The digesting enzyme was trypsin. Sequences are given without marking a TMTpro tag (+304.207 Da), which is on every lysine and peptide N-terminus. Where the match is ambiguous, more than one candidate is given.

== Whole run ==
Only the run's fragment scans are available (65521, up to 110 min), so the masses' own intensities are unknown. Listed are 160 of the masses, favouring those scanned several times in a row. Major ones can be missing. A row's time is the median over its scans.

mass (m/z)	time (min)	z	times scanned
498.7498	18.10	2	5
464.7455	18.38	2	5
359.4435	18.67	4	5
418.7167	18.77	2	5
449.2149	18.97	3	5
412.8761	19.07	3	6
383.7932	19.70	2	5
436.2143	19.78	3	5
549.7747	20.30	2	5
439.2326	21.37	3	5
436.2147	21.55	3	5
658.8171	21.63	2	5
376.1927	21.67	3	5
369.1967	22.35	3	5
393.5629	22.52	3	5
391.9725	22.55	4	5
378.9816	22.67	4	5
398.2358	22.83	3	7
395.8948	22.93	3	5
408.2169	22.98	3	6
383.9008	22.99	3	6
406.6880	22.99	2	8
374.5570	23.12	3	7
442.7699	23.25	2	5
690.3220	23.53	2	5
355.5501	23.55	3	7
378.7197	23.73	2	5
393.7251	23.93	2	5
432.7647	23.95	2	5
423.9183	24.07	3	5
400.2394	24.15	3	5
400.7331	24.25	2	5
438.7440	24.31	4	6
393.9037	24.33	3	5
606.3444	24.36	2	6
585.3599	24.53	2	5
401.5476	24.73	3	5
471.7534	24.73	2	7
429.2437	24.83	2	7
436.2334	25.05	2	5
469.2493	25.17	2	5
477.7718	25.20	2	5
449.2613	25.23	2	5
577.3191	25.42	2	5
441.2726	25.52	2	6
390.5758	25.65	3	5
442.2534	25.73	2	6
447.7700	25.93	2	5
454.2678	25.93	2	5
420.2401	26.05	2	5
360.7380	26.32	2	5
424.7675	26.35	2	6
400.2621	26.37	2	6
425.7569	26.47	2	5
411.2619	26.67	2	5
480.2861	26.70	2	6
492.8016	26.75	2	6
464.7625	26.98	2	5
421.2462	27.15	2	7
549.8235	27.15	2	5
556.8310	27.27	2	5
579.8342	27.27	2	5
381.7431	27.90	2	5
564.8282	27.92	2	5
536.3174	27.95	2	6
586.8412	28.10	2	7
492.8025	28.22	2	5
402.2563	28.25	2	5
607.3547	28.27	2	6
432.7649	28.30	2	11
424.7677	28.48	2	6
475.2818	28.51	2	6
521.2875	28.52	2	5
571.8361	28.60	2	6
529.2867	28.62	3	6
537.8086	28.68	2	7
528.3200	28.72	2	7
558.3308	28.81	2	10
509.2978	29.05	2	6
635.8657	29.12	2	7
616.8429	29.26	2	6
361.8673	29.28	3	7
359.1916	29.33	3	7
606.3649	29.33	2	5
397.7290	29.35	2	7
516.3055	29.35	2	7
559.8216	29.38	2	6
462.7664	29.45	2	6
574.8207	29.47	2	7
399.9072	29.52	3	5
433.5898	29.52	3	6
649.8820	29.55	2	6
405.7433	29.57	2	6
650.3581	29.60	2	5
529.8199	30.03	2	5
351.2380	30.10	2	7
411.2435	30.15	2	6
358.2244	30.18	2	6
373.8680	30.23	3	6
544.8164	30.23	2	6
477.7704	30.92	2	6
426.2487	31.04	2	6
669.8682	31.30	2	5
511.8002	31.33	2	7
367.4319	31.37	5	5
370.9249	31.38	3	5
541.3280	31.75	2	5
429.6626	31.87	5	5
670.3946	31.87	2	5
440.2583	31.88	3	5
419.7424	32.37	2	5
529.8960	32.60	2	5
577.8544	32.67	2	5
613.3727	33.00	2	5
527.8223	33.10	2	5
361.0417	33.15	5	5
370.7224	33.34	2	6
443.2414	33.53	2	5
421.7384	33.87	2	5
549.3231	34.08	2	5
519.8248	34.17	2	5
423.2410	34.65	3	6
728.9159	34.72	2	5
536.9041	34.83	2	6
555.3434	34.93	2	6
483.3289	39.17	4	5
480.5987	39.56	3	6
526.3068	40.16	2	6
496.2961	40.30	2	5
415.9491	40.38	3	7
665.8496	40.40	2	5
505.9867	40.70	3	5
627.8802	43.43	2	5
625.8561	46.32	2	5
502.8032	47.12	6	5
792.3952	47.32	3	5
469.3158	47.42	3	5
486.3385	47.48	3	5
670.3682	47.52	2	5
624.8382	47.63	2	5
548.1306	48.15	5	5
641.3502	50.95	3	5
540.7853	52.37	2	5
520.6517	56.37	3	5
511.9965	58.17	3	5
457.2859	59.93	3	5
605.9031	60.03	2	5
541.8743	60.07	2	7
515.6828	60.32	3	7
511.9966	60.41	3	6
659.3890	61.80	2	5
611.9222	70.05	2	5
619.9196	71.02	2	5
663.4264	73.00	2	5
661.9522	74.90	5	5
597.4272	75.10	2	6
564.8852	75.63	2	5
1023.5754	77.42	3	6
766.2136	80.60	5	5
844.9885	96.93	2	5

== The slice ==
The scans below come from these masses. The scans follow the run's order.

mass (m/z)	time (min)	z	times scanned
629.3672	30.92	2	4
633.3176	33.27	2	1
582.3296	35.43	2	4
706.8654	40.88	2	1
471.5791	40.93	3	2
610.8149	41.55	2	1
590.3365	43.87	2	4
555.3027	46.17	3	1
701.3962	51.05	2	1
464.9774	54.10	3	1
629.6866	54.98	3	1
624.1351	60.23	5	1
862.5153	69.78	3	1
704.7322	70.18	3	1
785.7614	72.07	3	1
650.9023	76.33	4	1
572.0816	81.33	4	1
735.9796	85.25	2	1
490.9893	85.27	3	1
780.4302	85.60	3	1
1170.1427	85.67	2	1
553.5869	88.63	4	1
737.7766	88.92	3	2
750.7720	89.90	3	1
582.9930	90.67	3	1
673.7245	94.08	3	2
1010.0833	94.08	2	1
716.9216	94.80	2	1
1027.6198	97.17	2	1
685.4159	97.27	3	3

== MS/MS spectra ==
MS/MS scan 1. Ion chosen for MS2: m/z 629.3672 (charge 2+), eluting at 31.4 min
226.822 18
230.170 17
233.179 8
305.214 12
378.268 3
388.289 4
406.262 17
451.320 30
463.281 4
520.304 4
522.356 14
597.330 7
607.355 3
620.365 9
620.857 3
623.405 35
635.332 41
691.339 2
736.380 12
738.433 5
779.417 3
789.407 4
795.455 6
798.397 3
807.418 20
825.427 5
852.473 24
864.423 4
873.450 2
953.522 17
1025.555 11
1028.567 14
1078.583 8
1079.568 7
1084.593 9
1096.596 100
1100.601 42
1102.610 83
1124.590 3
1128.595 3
Proposed sequence: TGGDTAK [0.95]
Interpreted peaks: 635.332: b(4); 623.405: y(3); 451.320: y(1); 852.473: y(6); 807.418: b(6); 406.262: b(1); 522.356: y(2); 305.214: tag ion; 736.380: b(5); 620.365: precursor-H2O²⁺; 795.455: y(5); 738.433: y(4); 463.281: b(2); 789.407: b(6)-H2O; 520.304: b(3); 620.857: precursor-NH3²⁺; 779.417: a(6); 378.268: a(1)

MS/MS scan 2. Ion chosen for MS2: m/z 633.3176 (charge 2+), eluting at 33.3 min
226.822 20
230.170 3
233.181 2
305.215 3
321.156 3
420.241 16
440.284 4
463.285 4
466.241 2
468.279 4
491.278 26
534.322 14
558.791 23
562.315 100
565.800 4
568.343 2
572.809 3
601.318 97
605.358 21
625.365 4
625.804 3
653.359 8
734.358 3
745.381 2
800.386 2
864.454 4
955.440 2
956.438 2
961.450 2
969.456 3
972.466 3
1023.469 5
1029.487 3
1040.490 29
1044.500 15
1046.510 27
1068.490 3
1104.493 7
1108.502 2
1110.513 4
Proposed sequence: YGQM[+15.9949]QYR [0.90]
Interpreted peaks: 601.318: precursor-CH4SO²⁺; 653.359: b(3); 625.365: a(3); 440.284: a(1); 864.454: b(5)-CH4SO; 468.279: b(1); 321.156: y(2)-NH3; 305.215: tag ion; 734.358: y(6)-CH4SO; 466.241: y(3); 800.386: b(4)

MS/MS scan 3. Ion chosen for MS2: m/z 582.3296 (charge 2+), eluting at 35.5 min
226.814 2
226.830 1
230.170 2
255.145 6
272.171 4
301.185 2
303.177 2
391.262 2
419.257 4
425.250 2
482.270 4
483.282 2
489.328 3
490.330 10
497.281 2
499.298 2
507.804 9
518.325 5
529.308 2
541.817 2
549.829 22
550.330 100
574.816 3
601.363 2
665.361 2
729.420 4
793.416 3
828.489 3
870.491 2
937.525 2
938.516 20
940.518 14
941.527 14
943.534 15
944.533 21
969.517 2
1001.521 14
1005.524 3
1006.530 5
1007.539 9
Proposed sequence: NVM[+15.9949]QVPR [0.90]
Interpreted peaks: 550.330: precursor-CH4SO²⁺; 490.330: a(2); 255.145: y(2)-NH3; 518.325: b(2); 729.420: b(4)-CH4SO; 272.171: y(2); 482.270: y(4)-NH3; 419.257: b(1); 828.489: b(5)-CH4SO; 793.416: b(4); 601.363: b(3)-CH4SO; 665.361: b(3); 391.262: a(1); 499.298: y(4)

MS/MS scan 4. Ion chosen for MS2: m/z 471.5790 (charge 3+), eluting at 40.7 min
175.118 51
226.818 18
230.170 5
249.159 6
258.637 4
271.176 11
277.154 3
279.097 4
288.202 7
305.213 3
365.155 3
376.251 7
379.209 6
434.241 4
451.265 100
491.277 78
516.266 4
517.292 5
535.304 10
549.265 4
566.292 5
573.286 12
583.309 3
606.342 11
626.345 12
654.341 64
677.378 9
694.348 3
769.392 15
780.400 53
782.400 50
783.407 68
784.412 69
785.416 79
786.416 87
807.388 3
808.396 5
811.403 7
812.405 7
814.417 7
Proposed sequence: ETAAYGHFGR [0.90]
Interpreted peaks: 175.118: y(1); 573.286: y(5); 606.342: b(3); 535.304: b(2); 677.378: b(4); 379.209: y(3); 517.292: b(2)-H2O; 258.637: y(4)²⁺; 516.266: y(4); 807.388: y(7); 305.213: tag ion

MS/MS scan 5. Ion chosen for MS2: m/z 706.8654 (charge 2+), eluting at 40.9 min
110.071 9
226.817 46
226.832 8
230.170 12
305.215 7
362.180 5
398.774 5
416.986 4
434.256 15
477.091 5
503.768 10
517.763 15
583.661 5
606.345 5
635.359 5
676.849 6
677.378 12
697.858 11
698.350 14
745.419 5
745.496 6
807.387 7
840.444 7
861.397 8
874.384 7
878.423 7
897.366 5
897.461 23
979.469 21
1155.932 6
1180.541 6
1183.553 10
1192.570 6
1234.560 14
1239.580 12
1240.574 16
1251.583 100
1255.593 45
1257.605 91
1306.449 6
Same neutral mass as scan 4, at another charge and at about the same time. Shared peaks include that scan's b(3), b(4) and y(7).
Proposed sequence: ETAAYGHFGR [0.99]
Interpreted peaks: 897.461: b(6); 979.469: y(9); 434.256: b(1); 517.763: b(7)²⁺; 698.350: precursor-NH3²⁺; 677.378: b(4); 697.858: precursor-H2O²⁺; 110.071: immonium H; 861.397: y(8)-NH3; 840.444: b(5); 305.215: tag ion; 807.387: y(7); 878.423: y(8); 362.180: y(3)-NH3; 606.345: b(3)

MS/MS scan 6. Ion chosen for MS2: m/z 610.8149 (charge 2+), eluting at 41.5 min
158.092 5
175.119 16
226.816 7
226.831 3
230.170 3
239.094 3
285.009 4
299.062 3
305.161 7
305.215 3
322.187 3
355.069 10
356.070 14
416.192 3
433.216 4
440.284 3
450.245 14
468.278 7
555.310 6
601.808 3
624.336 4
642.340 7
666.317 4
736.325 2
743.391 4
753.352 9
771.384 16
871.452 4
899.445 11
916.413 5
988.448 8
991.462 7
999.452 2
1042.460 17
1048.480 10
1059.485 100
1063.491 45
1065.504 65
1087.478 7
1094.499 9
Proposed sequence: YSSEQFR [0.99]
Interpreted peaks: 175.119: y(1); 771.384: b(4); 450.245: y(3); 899.445: b(5); 753.352: y(6); 642.340: b(3); 468.278: b(1); 305.161: y(2)-NH3; 555.310: b(2); 158.092: y(1)-NH3; 743.391: a(4); 666.317: y(5); 433.216: y(3)-NH3; 624.336: b(3)-H2O; 871.452: a(5); 440.284: a(1); 322.187: y(2); 601.808: precursor-H2O²⁺; 305.215: tag ion; 736.325: y(6)-NH3

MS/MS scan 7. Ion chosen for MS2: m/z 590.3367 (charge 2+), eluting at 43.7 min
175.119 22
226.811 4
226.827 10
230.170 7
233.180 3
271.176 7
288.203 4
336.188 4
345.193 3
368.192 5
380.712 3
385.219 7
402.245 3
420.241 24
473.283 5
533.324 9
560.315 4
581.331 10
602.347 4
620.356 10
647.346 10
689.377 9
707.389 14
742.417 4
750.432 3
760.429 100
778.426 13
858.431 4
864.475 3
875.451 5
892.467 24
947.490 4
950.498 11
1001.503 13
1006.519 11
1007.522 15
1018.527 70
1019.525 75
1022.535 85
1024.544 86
Proposed sequence: DISSANLR [0.99]
Interpreted peaks: 760.429: y(7); 892.467: b(6); 420.241: b(1); 175.119: y(1); 707.389: b(4); 778.426: b(5); 620.356: b(3); 581.331: precursor-H2O²⁺; 647.346: y(6); 689.377: b(4)-H2O; 533.324: b(2); 385.219: y(3)-NH3; 271.176: y(2)-NH3; 473.283: y(4); 288.203: y(2); 560.315: y(5); 742.417: y(7)-H2O; 602.347: b(3)-H2O; 750.432: a(5); 402.245: y(3); 864.475: a(6)

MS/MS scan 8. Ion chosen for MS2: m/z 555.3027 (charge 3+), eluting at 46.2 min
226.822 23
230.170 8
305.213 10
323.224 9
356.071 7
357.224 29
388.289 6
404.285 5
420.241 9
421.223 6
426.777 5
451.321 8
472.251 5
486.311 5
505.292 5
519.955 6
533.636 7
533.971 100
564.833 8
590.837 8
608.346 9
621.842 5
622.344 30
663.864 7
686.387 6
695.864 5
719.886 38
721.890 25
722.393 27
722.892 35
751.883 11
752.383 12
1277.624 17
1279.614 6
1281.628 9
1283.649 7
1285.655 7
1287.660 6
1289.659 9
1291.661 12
Proposed sequence: DKFEDM[+15.9949]VR [0.90]
Interpreted peaks: 533.971: precursor-CH4SO³⁺; 622.344: b(5)²⁺; 357.224: y(3)-CH4SO; 305.213: tag ion; 420.241: b(1); 564.833: b(4)²⁺; 421.223: y(3); 472.251: y(4)-CH4SO; 695.864: b(6)²⁺; 426.777: b(2)²⁺

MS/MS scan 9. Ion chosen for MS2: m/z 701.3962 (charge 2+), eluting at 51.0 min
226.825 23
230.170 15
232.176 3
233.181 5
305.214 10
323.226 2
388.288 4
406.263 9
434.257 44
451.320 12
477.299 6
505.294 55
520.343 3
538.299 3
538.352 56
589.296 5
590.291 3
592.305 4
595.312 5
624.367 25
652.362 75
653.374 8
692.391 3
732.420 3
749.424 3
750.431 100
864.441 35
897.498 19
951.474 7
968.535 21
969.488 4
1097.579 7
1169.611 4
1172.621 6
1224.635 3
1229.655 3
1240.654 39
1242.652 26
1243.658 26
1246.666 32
Proposed sequence: EAFPDSK [0.99]
Interpreted peaks: 750.431: y(4); 652.362: b(3); 538.352: y(2); 505.294: b(2); 434.257: b(1); 864.441: b(5); 624.367: a(3); 968.535: y(6); 897.498: y(5); 451.320: y(1); 305.214: tag ion; 406.263: a(1); 653.374: y(3); 951.474: b(6); 477.299: a(2); 692.391: precursor-H2O²⁺; 520.343: y(2)-H2O; 732.420: y(4)-H2O

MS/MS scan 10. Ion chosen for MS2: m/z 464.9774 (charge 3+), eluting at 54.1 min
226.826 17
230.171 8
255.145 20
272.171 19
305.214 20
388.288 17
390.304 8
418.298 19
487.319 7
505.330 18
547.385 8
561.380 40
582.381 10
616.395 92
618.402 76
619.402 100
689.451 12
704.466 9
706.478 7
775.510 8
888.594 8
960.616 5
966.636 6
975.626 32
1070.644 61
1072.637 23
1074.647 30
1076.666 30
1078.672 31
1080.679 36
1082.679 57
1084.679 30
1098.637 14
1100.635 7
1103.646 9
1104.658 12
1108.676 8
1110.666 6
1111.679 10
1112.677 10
Proposed sequence: ISLAKPR [0.99]
Interpreted peaks: 561.380: b(5)²⁺; 975.626: y(6); 255.145: y(2)-NH3; 305.214: tag ion; 272.171: y(2); 418.298: b(1); 505.330: b(2); 689.451: b(4); 704.466: internal SLAK; 775.510: y(4); 888.594: y(5); 390.304: a(1); 487.319: b(2)-H2O

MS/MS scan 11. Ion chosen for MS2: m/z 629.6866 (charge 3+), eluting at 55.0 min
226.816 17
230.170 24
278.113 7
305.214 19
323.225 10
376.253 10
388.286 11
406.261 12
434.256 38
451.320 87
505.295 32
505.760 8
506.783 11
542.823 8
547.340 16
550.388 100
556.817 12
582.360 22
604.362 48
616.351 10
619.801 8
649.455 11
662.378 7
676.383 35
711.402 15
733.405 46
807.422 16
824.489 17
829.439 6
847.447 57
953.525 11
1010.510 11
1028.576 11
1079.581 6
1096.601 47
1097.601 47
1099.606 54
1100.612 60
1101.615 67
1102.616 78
Proposed sequence: AEVENYNNVVK [0.99]
Interpreted peaks: 550.388: y(2); 451.320: y(1); 847.447: b(5); 604.362: b(3); 733.405: b(4); 505.295: b(2); 305.214: tag ion; 1010.510: b(6); 649.455: y(3); 376.253: b(1); 829.439: b(5)-H2O

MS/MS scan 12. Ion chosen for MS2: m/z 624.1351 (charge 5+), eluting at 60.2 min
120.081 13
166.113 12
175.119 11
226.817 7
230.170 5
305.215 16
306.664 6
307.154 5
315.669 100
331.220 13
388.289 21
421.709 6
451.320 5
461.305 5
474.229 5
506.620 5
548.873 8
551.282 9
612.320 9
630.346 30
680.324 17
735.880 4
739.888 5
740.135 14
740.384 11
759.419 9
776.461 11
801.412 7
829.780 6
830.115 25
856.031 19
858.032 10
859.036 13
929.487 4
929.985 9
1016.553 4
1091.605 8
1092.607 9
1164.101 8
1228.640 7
Proposed sequence: MDEFKPEDELKPDPSDRR [0.90]
Interpreted peaks: 315.669: y(5)²⁺; 630.346: b(5)²⁺; 680.324: b(3); 305.215: tag ion; 120.081: immonium F; 331.220: y(2); 166.113: y(2)²⁺; 175.119: y(1); 551.282: b(2); 612.320: y(5)-H2O; 929.985: y(13)²⁺ M+1; 306.664: y(5)-H2O²⁺; 421.709: y(7)²⁺; 829.780: b(13)³⁺; 307.154: y(5)-NH3²⁺; 929.487: y(13)²⁺; 1016.553: internal PEDELK

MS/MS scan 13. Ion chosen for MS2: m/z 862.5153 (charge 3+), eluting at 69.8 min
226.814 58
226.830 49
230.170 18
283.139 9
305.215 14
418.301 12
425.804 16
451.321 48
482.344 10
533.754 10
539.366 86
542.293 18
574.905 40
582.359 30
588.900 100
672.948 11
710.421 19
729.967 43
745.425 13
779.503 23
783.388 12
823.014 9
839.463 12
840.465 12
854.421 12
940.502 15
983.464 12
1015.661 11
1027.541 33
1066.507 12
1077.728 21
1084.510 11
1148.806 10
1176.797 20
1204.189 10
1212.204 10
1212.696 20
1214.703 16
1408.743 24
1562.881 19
Proposed sequence: LKLNVPANVSTEQMK isolated at M+1 [0.99]
Interpreted peaks: 588.900: b(5)²⁺; 539.366: b(4)²⁺; 451.321: y(1); 729.967: b(8)²⁺; 1027.541: y(6); 582.359: y(2); 1408.743: y(10); 779.503: b(9)²⁺; 1077.728: b(4); 1176.797: b(5); 710.421: y(3); 425.804: b(2)²⁺; 940.502: y(5); 305.215: tag ion; 840.465: y(4) M+1; 839.463: y(4); 418.301: b(1); 672.948: b(7)²⁺; 1148.806: a(5); 482.344: b(3)²⁺; 823.014: b(10)²⁺; 283.139: internal PAN

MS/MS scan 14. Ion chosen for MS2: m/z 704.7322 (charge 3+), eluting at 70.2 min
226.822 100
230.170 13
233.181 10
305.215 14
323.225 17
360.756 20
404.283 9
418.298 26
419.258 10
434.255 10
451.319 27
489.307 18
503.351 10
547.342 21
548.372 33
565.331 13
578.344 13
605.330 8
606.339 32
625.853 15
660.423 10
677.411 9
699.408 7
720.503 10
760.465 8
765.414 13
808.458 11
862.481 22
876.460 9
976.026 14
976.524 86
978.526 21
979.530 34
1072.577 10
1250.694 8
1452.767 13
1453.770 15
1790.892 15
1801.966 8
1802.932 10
Proposed sequence: ELISN[+0.9840]ASDAADKLR [0.60]
Interpreted peaks: 862.481: b(5); 547.342: b(2); 360.756: y(3)²⁺; 489.307: y(6)²⁺; 625.853: y(9)²⁺; 1453.770: y(11) M+1; 305.215: tag ion; 1452.767: y(11); 434.255: b(1); 720.503: y(3); 660.423: b(3); 1250.694: y(9)

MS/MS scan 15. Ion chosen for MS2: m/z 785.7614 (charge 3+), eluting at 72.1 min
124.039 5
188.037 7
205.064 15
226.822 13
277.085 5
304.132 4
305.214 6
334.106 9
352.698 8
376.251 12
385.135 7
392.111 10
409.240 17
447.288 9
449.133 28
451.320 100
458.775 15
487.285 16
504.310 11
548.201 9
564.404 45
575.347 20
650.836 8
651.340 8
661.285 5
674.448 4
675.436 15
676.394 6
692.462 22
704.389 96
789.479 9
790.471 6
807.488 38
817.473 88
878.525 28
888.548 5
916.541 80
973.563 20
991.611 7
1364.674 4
Proposed sequence: AAGAELVGM[+15.9949]EDLADQIK [0.99]
Interpreted peaks: 451.320: y(1); 704.389: b(5); 817.473: b(6); 916.541: b(7); 564.404: y(2); 807.488: y(4); 878.525: y(5); 449.133: internal GM[+15.9949]ED; 692.462: y(3); 575.347: b(4); 973.563: b(8); 205.064: internal GM[+15.9949]; 675.436: y(3)-NH3; 376.251: b(1); 504.310: b(3); 392.111: internal M[+15.9949]ED; 447.288: b(2); 334.106: internal GM[+15.9949]E; 789.479: y(4)-H2O; 991.611: y(6); 305.214: tag ion; 676.394: a(5); 277.085: internal M[+15.9949]E; 888.548: a(7); 674.448: y(3)-H2O; 1364.674: b(11); 304.132: internal VGM[+15.9949]

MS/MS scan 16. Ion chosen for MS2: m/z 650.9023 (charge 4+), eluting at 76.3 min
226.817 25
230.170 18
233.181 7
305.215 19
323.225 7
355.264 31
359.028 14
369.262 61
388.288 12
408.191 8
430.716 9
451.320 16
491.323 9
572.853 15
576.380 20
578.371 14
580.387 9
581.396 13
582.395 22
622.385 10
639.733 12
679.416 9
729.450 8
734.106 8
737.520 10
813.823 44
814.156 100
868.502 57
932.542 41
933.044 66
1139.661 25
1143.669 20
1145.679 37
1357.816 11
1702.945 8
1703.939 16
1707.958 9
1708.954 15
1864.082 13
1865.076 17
Proposed sequence: KPFYVGKPSPWIIR [0.99]
Interpreted peaks: 933.044: y(13)²⁺ M+1; 369.262: b(1)²⁺; 868.502: y(7); 932.542: y(13)²⁺; 305.215: tag ion; 1865.076: y(13) M+1; 572.853: b(4)²⁺; 578.371: b(7)³⁺; 1864.082: y(13); 639.733: b(9)³⁺; 1357.816: y(9); 737.520: b(1); 622.385: b(5)²⁺; 491.323: b(3)²⁺; 679.416: y(9)²⁺; 408.191: internal PFY; 734.106: b(11)³⁺

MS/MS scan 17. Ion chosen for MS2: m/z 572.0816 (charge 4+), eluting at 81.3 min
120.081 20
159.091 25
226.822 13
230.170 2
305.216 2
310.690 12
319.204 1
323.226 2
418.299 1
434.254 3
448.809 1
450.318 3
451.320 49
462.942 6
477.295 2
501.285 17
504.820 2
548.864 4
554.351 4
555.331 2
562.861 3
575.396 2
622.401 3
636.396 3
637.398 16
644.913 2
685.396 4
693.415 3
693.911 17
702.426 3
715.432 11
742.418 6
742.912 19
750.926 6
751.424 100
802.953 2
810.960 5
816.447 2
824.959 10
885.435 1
Proposed sequence: RRPPITVFDDFWK [0.98]
Interpreted peaks: 751.424: b(10)²⁺; 451.320: y(1); 159.091: immonium W; 120.081: immonium F; 742.912: b(10)-NH3²⁺; 501.285: b(10)³⁺; 693.911: b(9)²⁺; 637.398: y(2); 310.690: y(2)-NH3²⁺; 824.959: b(11)²⁺; 462.942: b(9)³⁺; 742.418: b(10)-H2O²⁺; 685.396: b(9)-NH3²⁺; 554.351: b(7)-NH3²⁺; 636.396: b(8)²⁺; 562.861: b(7)²⁺; 305.216: tag ion; 816.447: b(11)-NH3²⁺; 504.820: b(6)-NH3²⁺; 319.204: y(2)²⁺

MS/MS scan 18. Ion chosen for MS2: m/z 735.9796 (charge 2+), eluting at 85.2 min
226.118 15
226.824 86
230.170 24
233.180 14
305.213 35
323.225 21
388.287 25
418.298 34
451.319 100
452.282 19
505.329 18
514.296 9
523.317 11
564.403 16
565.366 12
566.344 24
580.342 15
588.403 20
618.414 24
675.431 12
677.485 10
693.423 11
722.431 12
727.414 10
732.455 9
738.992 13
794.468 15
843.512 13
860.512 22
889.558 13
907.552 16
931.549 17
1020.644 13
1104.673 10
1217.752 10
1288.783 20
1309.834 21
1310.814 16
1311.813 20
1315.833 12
Proposed sequence: FAGLTLIK [0.99]
Interpreted peaks: 451.319: y(1); 305.213: tag ion; 452.282: b(1); 564.403: y(2); 907.552: b(6); 794.468: b(5); 580.342: b(3); 1020.644: b(7); 523.317: b(2); 693.423: b(4); 677.485: y(3)

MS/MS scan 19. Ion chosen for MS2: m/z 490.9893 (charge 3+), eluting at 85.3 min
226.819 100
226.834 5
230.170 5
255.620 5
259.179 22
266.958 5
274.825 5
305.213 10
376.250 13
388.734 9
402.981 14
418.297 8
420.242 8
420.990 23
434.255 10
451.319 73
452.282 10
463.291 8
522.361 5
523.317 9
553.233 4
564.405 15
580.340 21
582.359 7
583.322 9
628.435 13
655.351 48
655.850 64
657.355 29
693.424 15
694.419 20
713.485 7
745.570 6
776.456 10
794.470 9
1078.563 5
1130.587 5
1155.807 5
The same neutral mass as scan 18, in a different charge state and at about the same time. The peaks in common include that scan's b(1), b(2), b(3), b(4), b(5), y(1) and y(2).
Proposed sequence: FAGLTLIK [0.99]
Interpreted peaks: 451.319: y(1); 580.340: b(3); 693.424: b(4); 564.405: y(2); 452.282: b(1); 305.213: tag ion; 776.456: b(5)-H2O; 523.317: b(2); 794.470: b(5)

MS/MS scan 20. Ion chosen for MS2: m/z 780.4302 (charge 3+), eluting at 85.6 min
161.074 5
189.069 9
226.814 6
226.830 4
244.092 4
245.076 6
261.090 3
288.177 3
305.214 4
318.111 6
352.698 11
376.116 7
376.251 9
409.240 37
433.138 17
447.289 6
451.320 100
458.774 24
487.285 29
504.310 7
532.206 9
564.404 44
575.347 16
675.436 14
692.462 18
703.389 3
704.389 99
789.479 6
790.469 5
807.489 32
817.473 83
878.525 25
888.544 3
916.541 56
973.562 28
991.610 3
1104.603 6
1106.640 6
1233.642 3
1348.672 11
Relative to scan 15, this peptide measures about 15.99 Da lighter. The peaks in common include that scan's b(7), b(8), y(1), y(2), y(3), y(4), y(5) and y(6). Shifted by that mass: that scan's b(11) to 1348.672.
Proposed sequence: AAGAELVGMEDLADQIK [0.99]
Interpreted peaks: 451.320: y(1); 704.389: b(5); 817.473: b(6); 916.541: b(7); 564.404: y(2); 807.489: y(4); 973.562: b(8); 878.525: y(5); 692.462: y(3); 433.138: internal GMED; 575.347: b(4); 675.436: y(3)-NH3; 1348.672: b(11); 189.069: internal GM; 376.251: b(1); 376.116: internal MED; 504.310: b(3); 789.479: y(4)-H2O; 447.289: b(2); 245.076: internal ED; 318.111: internal GME; 1106.640: y(7); 1104.603: b(9); 161.074: internal GM-CO; 790.469: y(4)-NH3; 244.092: internal DQ; 305.214: tag ion; 991.610: y(6); 888.544: a(7); 1233.642: b(10); 261.090: internal ME

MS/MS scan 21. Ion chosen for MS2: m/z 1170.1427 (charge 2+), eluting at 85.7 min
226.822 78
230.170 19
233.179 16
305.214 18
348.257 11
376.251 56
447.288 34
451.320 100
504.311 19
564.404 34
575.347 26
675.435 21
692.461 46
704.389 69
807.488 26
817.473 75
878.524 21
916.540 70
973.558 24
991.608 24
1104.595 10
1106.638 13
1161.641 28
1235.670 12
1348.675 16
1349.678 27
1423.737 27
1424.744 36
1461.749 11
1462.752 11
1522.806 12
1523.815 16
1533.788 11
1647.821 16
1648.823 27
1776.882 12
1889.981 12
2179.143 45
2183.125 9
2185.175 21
Same neutral mass as scan 20, in a different charge state and at about the same time. Shared peaks include scan 20's b(11), y(1), y(2), y(3), y(4), y(5), y(6) and y(7).
Proposed sequence: AAGAELVGMEDLADQIK [0.99]
Interpreted peaks: 451.320: y(1); 817.473: b(6); 916.540: b(7); 704.389: b(5); 376.251: b(1); 692.461: y(3); 1424.744: y(10) M+1; 447.288: b(2); 564.404: y(2); 1423.737: y(10); 1648.823: b(14) M+1; 807.488: y(4); 575.347: b(4); 991.608: y(6); 973.558: b(8); 878.524: y(5); 675.435: y(3)-NH3; 504.311: b(3); 305.214: tag ion; 1523.815: y(11) M+1; 1647.821: b(14); 1348.675: b(11); 1106.638: y(7); 1235.670: y(8); 1522.806: y(11); 1462.752: b(12) M+1; 1461.749: b(12); 348.257: a(1); 1104.595: b(9)

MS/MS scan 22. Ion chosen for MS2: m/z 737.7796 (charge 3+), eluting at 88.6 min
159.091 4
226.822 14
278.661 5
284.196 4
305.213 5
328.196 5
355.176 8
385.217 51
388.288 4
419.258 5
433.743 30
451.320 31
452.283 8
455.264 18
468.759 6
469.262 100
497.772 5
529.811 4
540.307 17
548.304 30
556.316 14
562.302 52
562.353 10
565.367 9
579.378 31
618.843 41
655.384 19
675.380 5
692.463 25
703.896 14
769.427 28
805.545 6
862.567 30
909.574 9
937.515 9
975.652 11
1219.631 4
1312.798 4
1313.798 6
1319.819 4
Proposed sequence: NHVNPAWLIGLLQK [0.99]
Interpreted peaks: 469.262: b(6)²⁺; 562.302: b(7)²⁺; 385.217: b(4)²⁺; 618.843: b(8)²⁺; 451.320: y(1); 579.378: y(2); 433.743: b(5)²⁺; 862.567: y(5); 769.427: b(4); 692.463: y(3); 655.384: b(3); 556.316: b(2); 703.896: b(10)²⁺; 975.652: y(6); 562.353: y(2)-NH3; 937.515: b(6); 355.176: internal PAW; 805.545: y(4); 328.196: b(3)²⁺; 419.258: b(1); 278.661: b(2)²⁺; 305.213: tag ion; 675.380: b(9)²⁺; 159.091: immonium W; 284.196: internal LIG

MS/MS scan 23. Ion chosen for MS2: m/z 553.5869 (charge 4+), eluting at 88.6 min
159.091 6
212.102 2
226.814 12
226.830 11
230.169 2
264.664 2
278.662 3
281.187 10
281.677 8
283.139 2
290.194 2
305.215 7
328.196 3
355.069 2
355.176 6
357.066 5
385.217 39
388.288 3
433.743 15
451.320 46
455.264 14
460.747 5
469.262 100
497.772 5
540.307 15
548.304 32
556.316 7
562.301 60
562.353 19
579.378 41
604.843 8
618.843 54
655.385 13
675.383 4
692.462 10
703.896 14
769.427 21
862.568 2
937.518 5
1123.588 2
Same neutral mass as scan 22, at another charge and at about the same time. The peaks in common include scan 22's b(7)²⁺, b(8)²⁺, b(9)²⁺, b(10)²⁺, y(1), y(2), y(3) and y(5).
Proposed sequence: NHVNPAWLIGLLQK [0.99]
Interpreted peaks: 469.262: b(6)²⁺; 562.301: b(7)²⁺; 618.843: b(8)²⁺; 451.320: y(1); 579.378: y(2); 385.217: b(4)²⁺; 769.427: b(4); 562.353: y(2)-NH3; 433.743: b(5)²⁺; 703.896: b(10)²⁺; 655.385: b(3); 692.462: y(3); 281.677: y(2)-NH3²⁺; 556.316: b(2); 305.215: tag ion; 159.091: immonium W; 355.176: internal PAW; 937.518: b(6); 460.747: b(6)-NH3²⁺; 675.383: b(9)²⁺; 328.196: b(3)²⁺; 278.662: b(2)²⁺; 290.194: y(2)²⁺; 862.568: y(5); 1123.588: b(7); 212.102: internal NP; 283.139: internal NPA

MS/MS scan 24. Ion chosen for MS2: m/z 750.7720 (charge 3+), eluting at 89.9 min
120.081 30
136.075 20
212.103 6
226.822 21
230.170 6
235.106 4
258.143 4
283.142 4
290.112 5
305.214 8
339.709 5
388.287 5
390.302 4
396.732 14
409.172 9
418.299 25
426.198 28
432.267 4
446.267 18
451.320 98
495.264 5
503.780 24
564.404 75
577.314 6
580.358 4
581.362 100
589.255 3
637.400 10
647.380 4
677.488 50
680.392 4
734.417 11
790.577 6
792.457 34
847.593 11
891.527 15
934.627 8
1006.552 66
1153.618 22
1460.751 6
Proposed sequence: LYPNVDFYSGIILK [0.99]
Interpreted peaks: 581.362: b(2); 451.320: y(1); 564.404: y(2); 1006.552: b(6); 677.488: y(3); 792.457: b(4); 120.081: immonium F; 426.198: internal PNVD; 418.299: b(1); 1153.618: b(7); 136.075: immonium Y; 891.527: b(5); 847.593: y(5); 305.214: tag ion; 934.627: y(6); 212.103: internal PN; 790.577: y(4); 1460.751: b(10); 680.392: y(9)²⁺; 258.143: internal SGI; 390.302: a(1)

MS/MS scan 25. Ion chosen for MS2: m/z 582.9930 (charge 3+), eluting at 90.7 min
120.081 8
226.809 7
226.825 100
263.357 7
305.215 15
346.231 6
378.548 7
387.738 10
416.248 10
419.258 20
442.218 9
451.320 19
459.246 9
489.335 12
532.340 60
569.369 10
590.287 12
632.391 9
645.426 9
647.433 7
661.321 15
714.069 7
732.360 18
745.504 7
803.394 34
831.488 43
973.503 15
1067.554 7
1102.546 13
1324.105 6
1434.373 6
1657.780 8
Proposed sequence: NLIEGIAAAMHFR [0.99]
Interpreted peaks: 532.340: b(2); 831.488: b(5); 803.394: y(7); 419.258: b(1); 732.360: y(6); 661.321: y(5); 973.503: y(9); 305.215: tag ion; 1102.546: y(10); 590.287: y(4); 645.426: b(3); 442.218: y(3)-NH3; 459.246: y(3); 120.081: immonium F

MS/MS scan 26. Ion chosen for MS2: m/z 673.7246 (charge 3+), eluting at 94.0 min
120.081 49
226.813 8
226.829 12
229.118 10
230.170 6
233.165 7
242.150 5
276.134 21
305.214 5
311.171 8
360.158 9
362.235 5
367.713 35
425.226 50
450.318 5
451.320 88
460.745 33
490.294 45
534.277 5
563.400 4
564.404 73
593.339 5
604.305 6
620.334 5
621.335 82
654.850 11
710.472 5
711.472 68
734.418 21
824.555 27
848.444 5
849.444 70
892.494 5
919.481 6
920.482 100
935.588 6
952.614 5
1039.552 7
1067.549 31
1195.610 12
Proposed sequence: GQMLDAFQLFLK [0.99]
Interpreted peaks: 920.482: b(6); 451.320: y(1); 621.335: b(3); 564.404: y(2); 849.444: b(5); 711.472: y(3); 120.081: immonium F; 490.294: b(2); 1067.549: b(7); 824.555: y(4); 734.418: b(4); 276.134: internal FQ; 1195.610: b(8); 229.118: internal LD; 360.158: internal MLD; 1039.552: a(7); 604.305: b(3)-NH3; 935.588: y(5)-NH3; 593.339: a(3); 305.214: tag ion; 362.235: b(1); 242.150: internal QL; 952.614: y(5)

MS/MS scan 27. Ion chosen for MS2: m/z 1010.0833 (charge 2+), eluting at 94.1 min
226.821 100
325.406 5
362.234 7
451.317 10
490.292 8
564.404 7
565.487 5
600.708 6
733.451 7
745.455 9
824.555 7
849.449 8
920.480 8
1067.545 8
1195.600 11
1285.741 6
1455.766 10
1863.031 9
Same neutral mass as scan 26, at another charge and at about the same time. Recurring here: that scan's b(2), b(5), b(6), b(7), b(8), y(1), y(2) and y(4).
Proposed sequence: GQMLDAFQLFLK [0.99]
Interpreted peaks: 1195.600: b(8); 1455.766: b(10); 451.317: y(1); 1067.545: b(7); 849.449: b(5); 920.480: b(6); 490.292: b(2); 824.555: y(4); 362.234: b(1); 564.404: y(2); 1285.741: y(8)

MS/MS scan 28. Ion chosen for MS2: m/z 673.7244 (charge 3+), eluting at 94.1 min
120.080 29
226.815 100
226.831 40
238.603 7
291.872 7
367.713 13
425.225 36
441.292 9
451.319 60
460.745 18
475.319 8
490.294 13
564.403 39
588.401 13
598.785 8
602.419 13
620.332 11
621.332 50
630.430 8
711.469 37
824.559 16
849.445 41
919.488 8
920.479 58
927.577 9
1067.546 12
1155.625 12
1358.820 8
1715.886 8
Same precursor as scan 26 and at about the same time. Recurring here: that scan's b(3), b(5), b(6), b(7), y(1), y(2), y(3) and y(4).
Proposed sequence: GQMLDAFQLFLK [0.99]
Interpreted peaks: 451.319: y(1); 920.479: b(6); 621.332: b(3); 849.445: b(5); 564.403: y(2); 711.469: y(3); 120.080: immonium F; 824.559: y(4); 490.294: b(2); 1067.546: b(7)

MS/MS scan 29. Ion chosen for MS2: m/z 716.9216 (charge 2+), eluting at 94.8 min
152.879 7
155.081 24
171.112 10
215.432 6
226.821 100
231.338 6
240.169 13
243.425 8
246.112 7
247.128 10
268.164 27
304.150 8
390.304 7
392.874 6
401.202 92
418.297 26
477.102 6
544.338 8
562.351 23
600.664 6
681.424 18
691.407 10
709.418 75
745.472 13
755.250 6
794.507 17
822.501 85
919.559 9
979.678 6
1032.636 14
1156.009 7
Proposed sequence: IGSFIPIPGID [0.99]
Interpreted peaks: 401.202: y(4); 822.501: b(5); 709.418: b(4); 268.164: internal IPG; 418.297: b(1); 155.081: internal PG; 562.351: b(3); 681.424: a(4); 794.507: a(5); 1032.636: b(7); 247.128: y(2); 691.407: b(4)-H2O; 171.112: internal GI; 919.559: b(6); 304.150: y(3); 544.338: b(3)-H2O; 390.304: a(1)

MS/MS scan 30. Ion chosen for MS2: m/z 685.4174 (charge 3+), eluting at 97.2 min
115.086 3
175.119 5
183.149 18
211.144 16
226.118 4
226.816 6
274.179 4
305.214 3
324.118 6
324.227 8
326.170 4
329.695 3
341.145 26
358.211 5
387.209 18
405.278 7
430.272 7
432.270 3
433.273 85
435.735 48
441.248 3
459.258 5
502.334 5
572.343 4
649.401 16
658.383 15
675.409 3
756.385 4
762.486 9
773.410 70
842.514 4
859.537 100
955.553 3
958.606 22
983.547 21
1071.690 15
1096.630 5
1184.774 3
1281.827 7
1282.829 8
Proposed sequence: QPQDPLLVPLFTLIR [0.99]
Interpreted peaks: 859.537: y(7); 433.273: b(1); 773.410: b(4); 341.145: internal PQD; 958.606: y(8); 983.547: b(6); 183.149: internal PL-CO; 649.401: y(5); 211.144: internal PL; 1071.690: y(9); 658.383: b(3); 762.486: y(6); 1282.829: y(11) M+1; 324.227: internal PLL; 430.272: y(7)²⁺; 405.278: a(1); 1281.827: y(11); 502.334: y(4); 175.119: y(1); 459.258: internal PLFT; 1096.630: b(7); 358.211: internal PLF; 842.514: y(7)-NH3; 226.118: internal PQ; 326.170: internal DPL; 756.385: b(4)-NH3; 572.343: internal PLFTL; 955.553: a(6); 1184.774: y(10); 305.214: tag ion

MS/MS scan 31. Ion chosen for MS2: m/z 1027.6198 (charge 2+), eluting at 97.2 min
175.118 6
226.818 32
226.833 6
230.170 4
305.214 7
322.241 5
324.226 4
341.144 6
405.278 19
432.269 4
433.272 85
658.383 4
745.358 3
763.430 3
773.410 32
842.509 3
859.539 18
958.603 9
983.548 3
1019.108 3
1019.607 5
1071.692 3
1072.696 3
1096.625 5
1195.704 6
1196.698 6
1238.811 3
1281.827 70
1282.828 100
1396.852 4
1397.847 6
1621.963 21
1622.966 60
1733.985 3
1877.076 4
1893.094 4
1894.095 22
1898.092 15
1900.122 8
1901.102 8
The same neutral mass as scan 30, in a different charge state and at about the same time. Shared peaks include scan 30's b(4), b(6), b(7), y(1), y(7), y(8), y(9) and y(11).
Proposed sequence: QPQDPLLVPLFTLIR [0.99]
Interpreted peaks: 1282.828: y(11) M+1; 433.272: b(1); 1281.827: y(11); 773.410: b(4); 1621.963: y(14); 405.278: a(1); 859.539: y(7); 958.603: y(8); 305.214: tag ion; 1196.698: b(8) M+1; 175.118: y(1); 1195.704: b(8); 341.144: internal PQD; 1397.847: y(12) M+1; 1096.625: b(7); 1019.607: precursor-NH3²⁺ M+1; 1396.852: y(12); 658.383: b(3); 324.226: internal PLL; 1072.696: y(9) M+1; 842.509: y(7)-NH3; 1019.108: precursor-NH3²⁺; 983.548: b(6); 1071.692: y(9)

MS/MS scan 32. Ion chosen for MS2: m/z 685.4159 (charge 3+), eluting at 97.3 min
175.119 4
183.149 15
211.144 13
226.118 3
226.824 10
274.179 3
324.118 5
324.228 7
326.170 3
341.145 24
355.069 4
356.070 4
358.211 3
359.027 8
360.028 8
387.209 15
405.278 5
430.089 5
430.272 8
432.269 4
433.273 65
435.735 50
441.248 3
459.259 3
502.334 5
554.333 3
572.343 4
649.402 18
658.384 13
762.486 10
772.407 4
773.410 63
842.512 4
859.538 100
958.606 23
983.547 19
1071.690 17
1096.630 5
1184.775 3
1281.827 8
Same neutral mass as scan 31, in a different charge state and at about the same time. Shared peaks include scan 31's b(4), b(6), b(7), y(1), y(7), y(8), y(9) and y(11).
Proposed sequence: QPQDPLLVPLFTLIR [0.99]
Interpreted peaks: 859.538: y(7); 433.273: b(1); 773.410: b(4); 341.145: internal PQD; 958.606: y(8); 983.547: b(6); 649.402: y(5); 1071.690: y(9); 183.149: internal PL-CO; 658.384: b(3); 211.144: internal PL; 762.486: y(6); 1281.827: y(11); 430.272: y(7)²⁺; 324.228: internal PLL; 502.334: y(4); 405.278: a(1); 1096.630: b(7); 175.119: y(1); 572.343: internal PLFTL; 842.512: y(7)-NH3; 459.259: internal PLFT; 358.211: internal PLF; 1184.775: y(10); 226.118: internal PQ; 326.170: internal DPL

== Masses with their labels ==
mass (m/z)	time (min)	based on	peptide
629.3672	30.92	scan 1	TGGDTAK
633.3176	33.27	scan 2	YGQM[+15.9949]QYR
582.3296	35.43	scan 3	NVM[+15.9949]QVPR
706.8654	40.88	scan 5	ETAAYGHFGR
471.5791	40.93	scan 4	ETAAYGHFGR
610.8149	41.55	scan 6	YSSEQFR
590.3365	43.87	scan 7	DISSANLR
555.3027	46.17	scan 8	DKFEDM[+15.9949]VR
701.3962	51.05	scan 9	EAFPDSK
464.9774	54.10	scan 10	ISLAKPR
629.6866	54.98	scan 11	AEVENYNNVVK
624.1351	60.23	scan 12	MDEFKPEDELKPDPSDRR
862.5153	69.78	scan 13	LKLNVPANVSTEQMK isolated at M+1
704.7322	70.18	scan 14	ELISN[+0.9840]ASDAADKLR (uncertain)
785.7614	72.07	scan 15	AAGAELVGM[+15.9949]EDLADQIK
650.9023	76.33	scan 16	KPFYVGKPSPWIIR
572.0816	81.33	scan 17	RRPPITVFDDFWK
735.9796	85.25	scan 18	FAGLTLIK
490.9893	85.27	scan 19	FAGLTLIK
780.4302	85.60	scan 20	AAGAELVGMEDLADQIK
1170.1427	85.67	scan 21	AAGAELVGMEDLADQIK
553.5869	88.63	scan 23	NHVNPAWLIGLLQK
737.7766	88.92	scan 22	NHVNPAWLIGLLQK
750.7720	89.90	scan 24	LYPNVDFYSGIILK
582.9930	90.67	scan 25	NLIEGIAAAMHFR
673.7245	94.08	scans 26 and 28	GQMLDAFQLFLK
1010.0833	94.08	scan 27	GQMLDAFQLFLK
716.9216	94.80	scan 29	IGSFIPIPGID
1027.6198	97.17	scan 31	QPQDPLLVPLFTLIR
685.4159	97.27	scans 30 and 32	QPQDPLLVPLFTLIR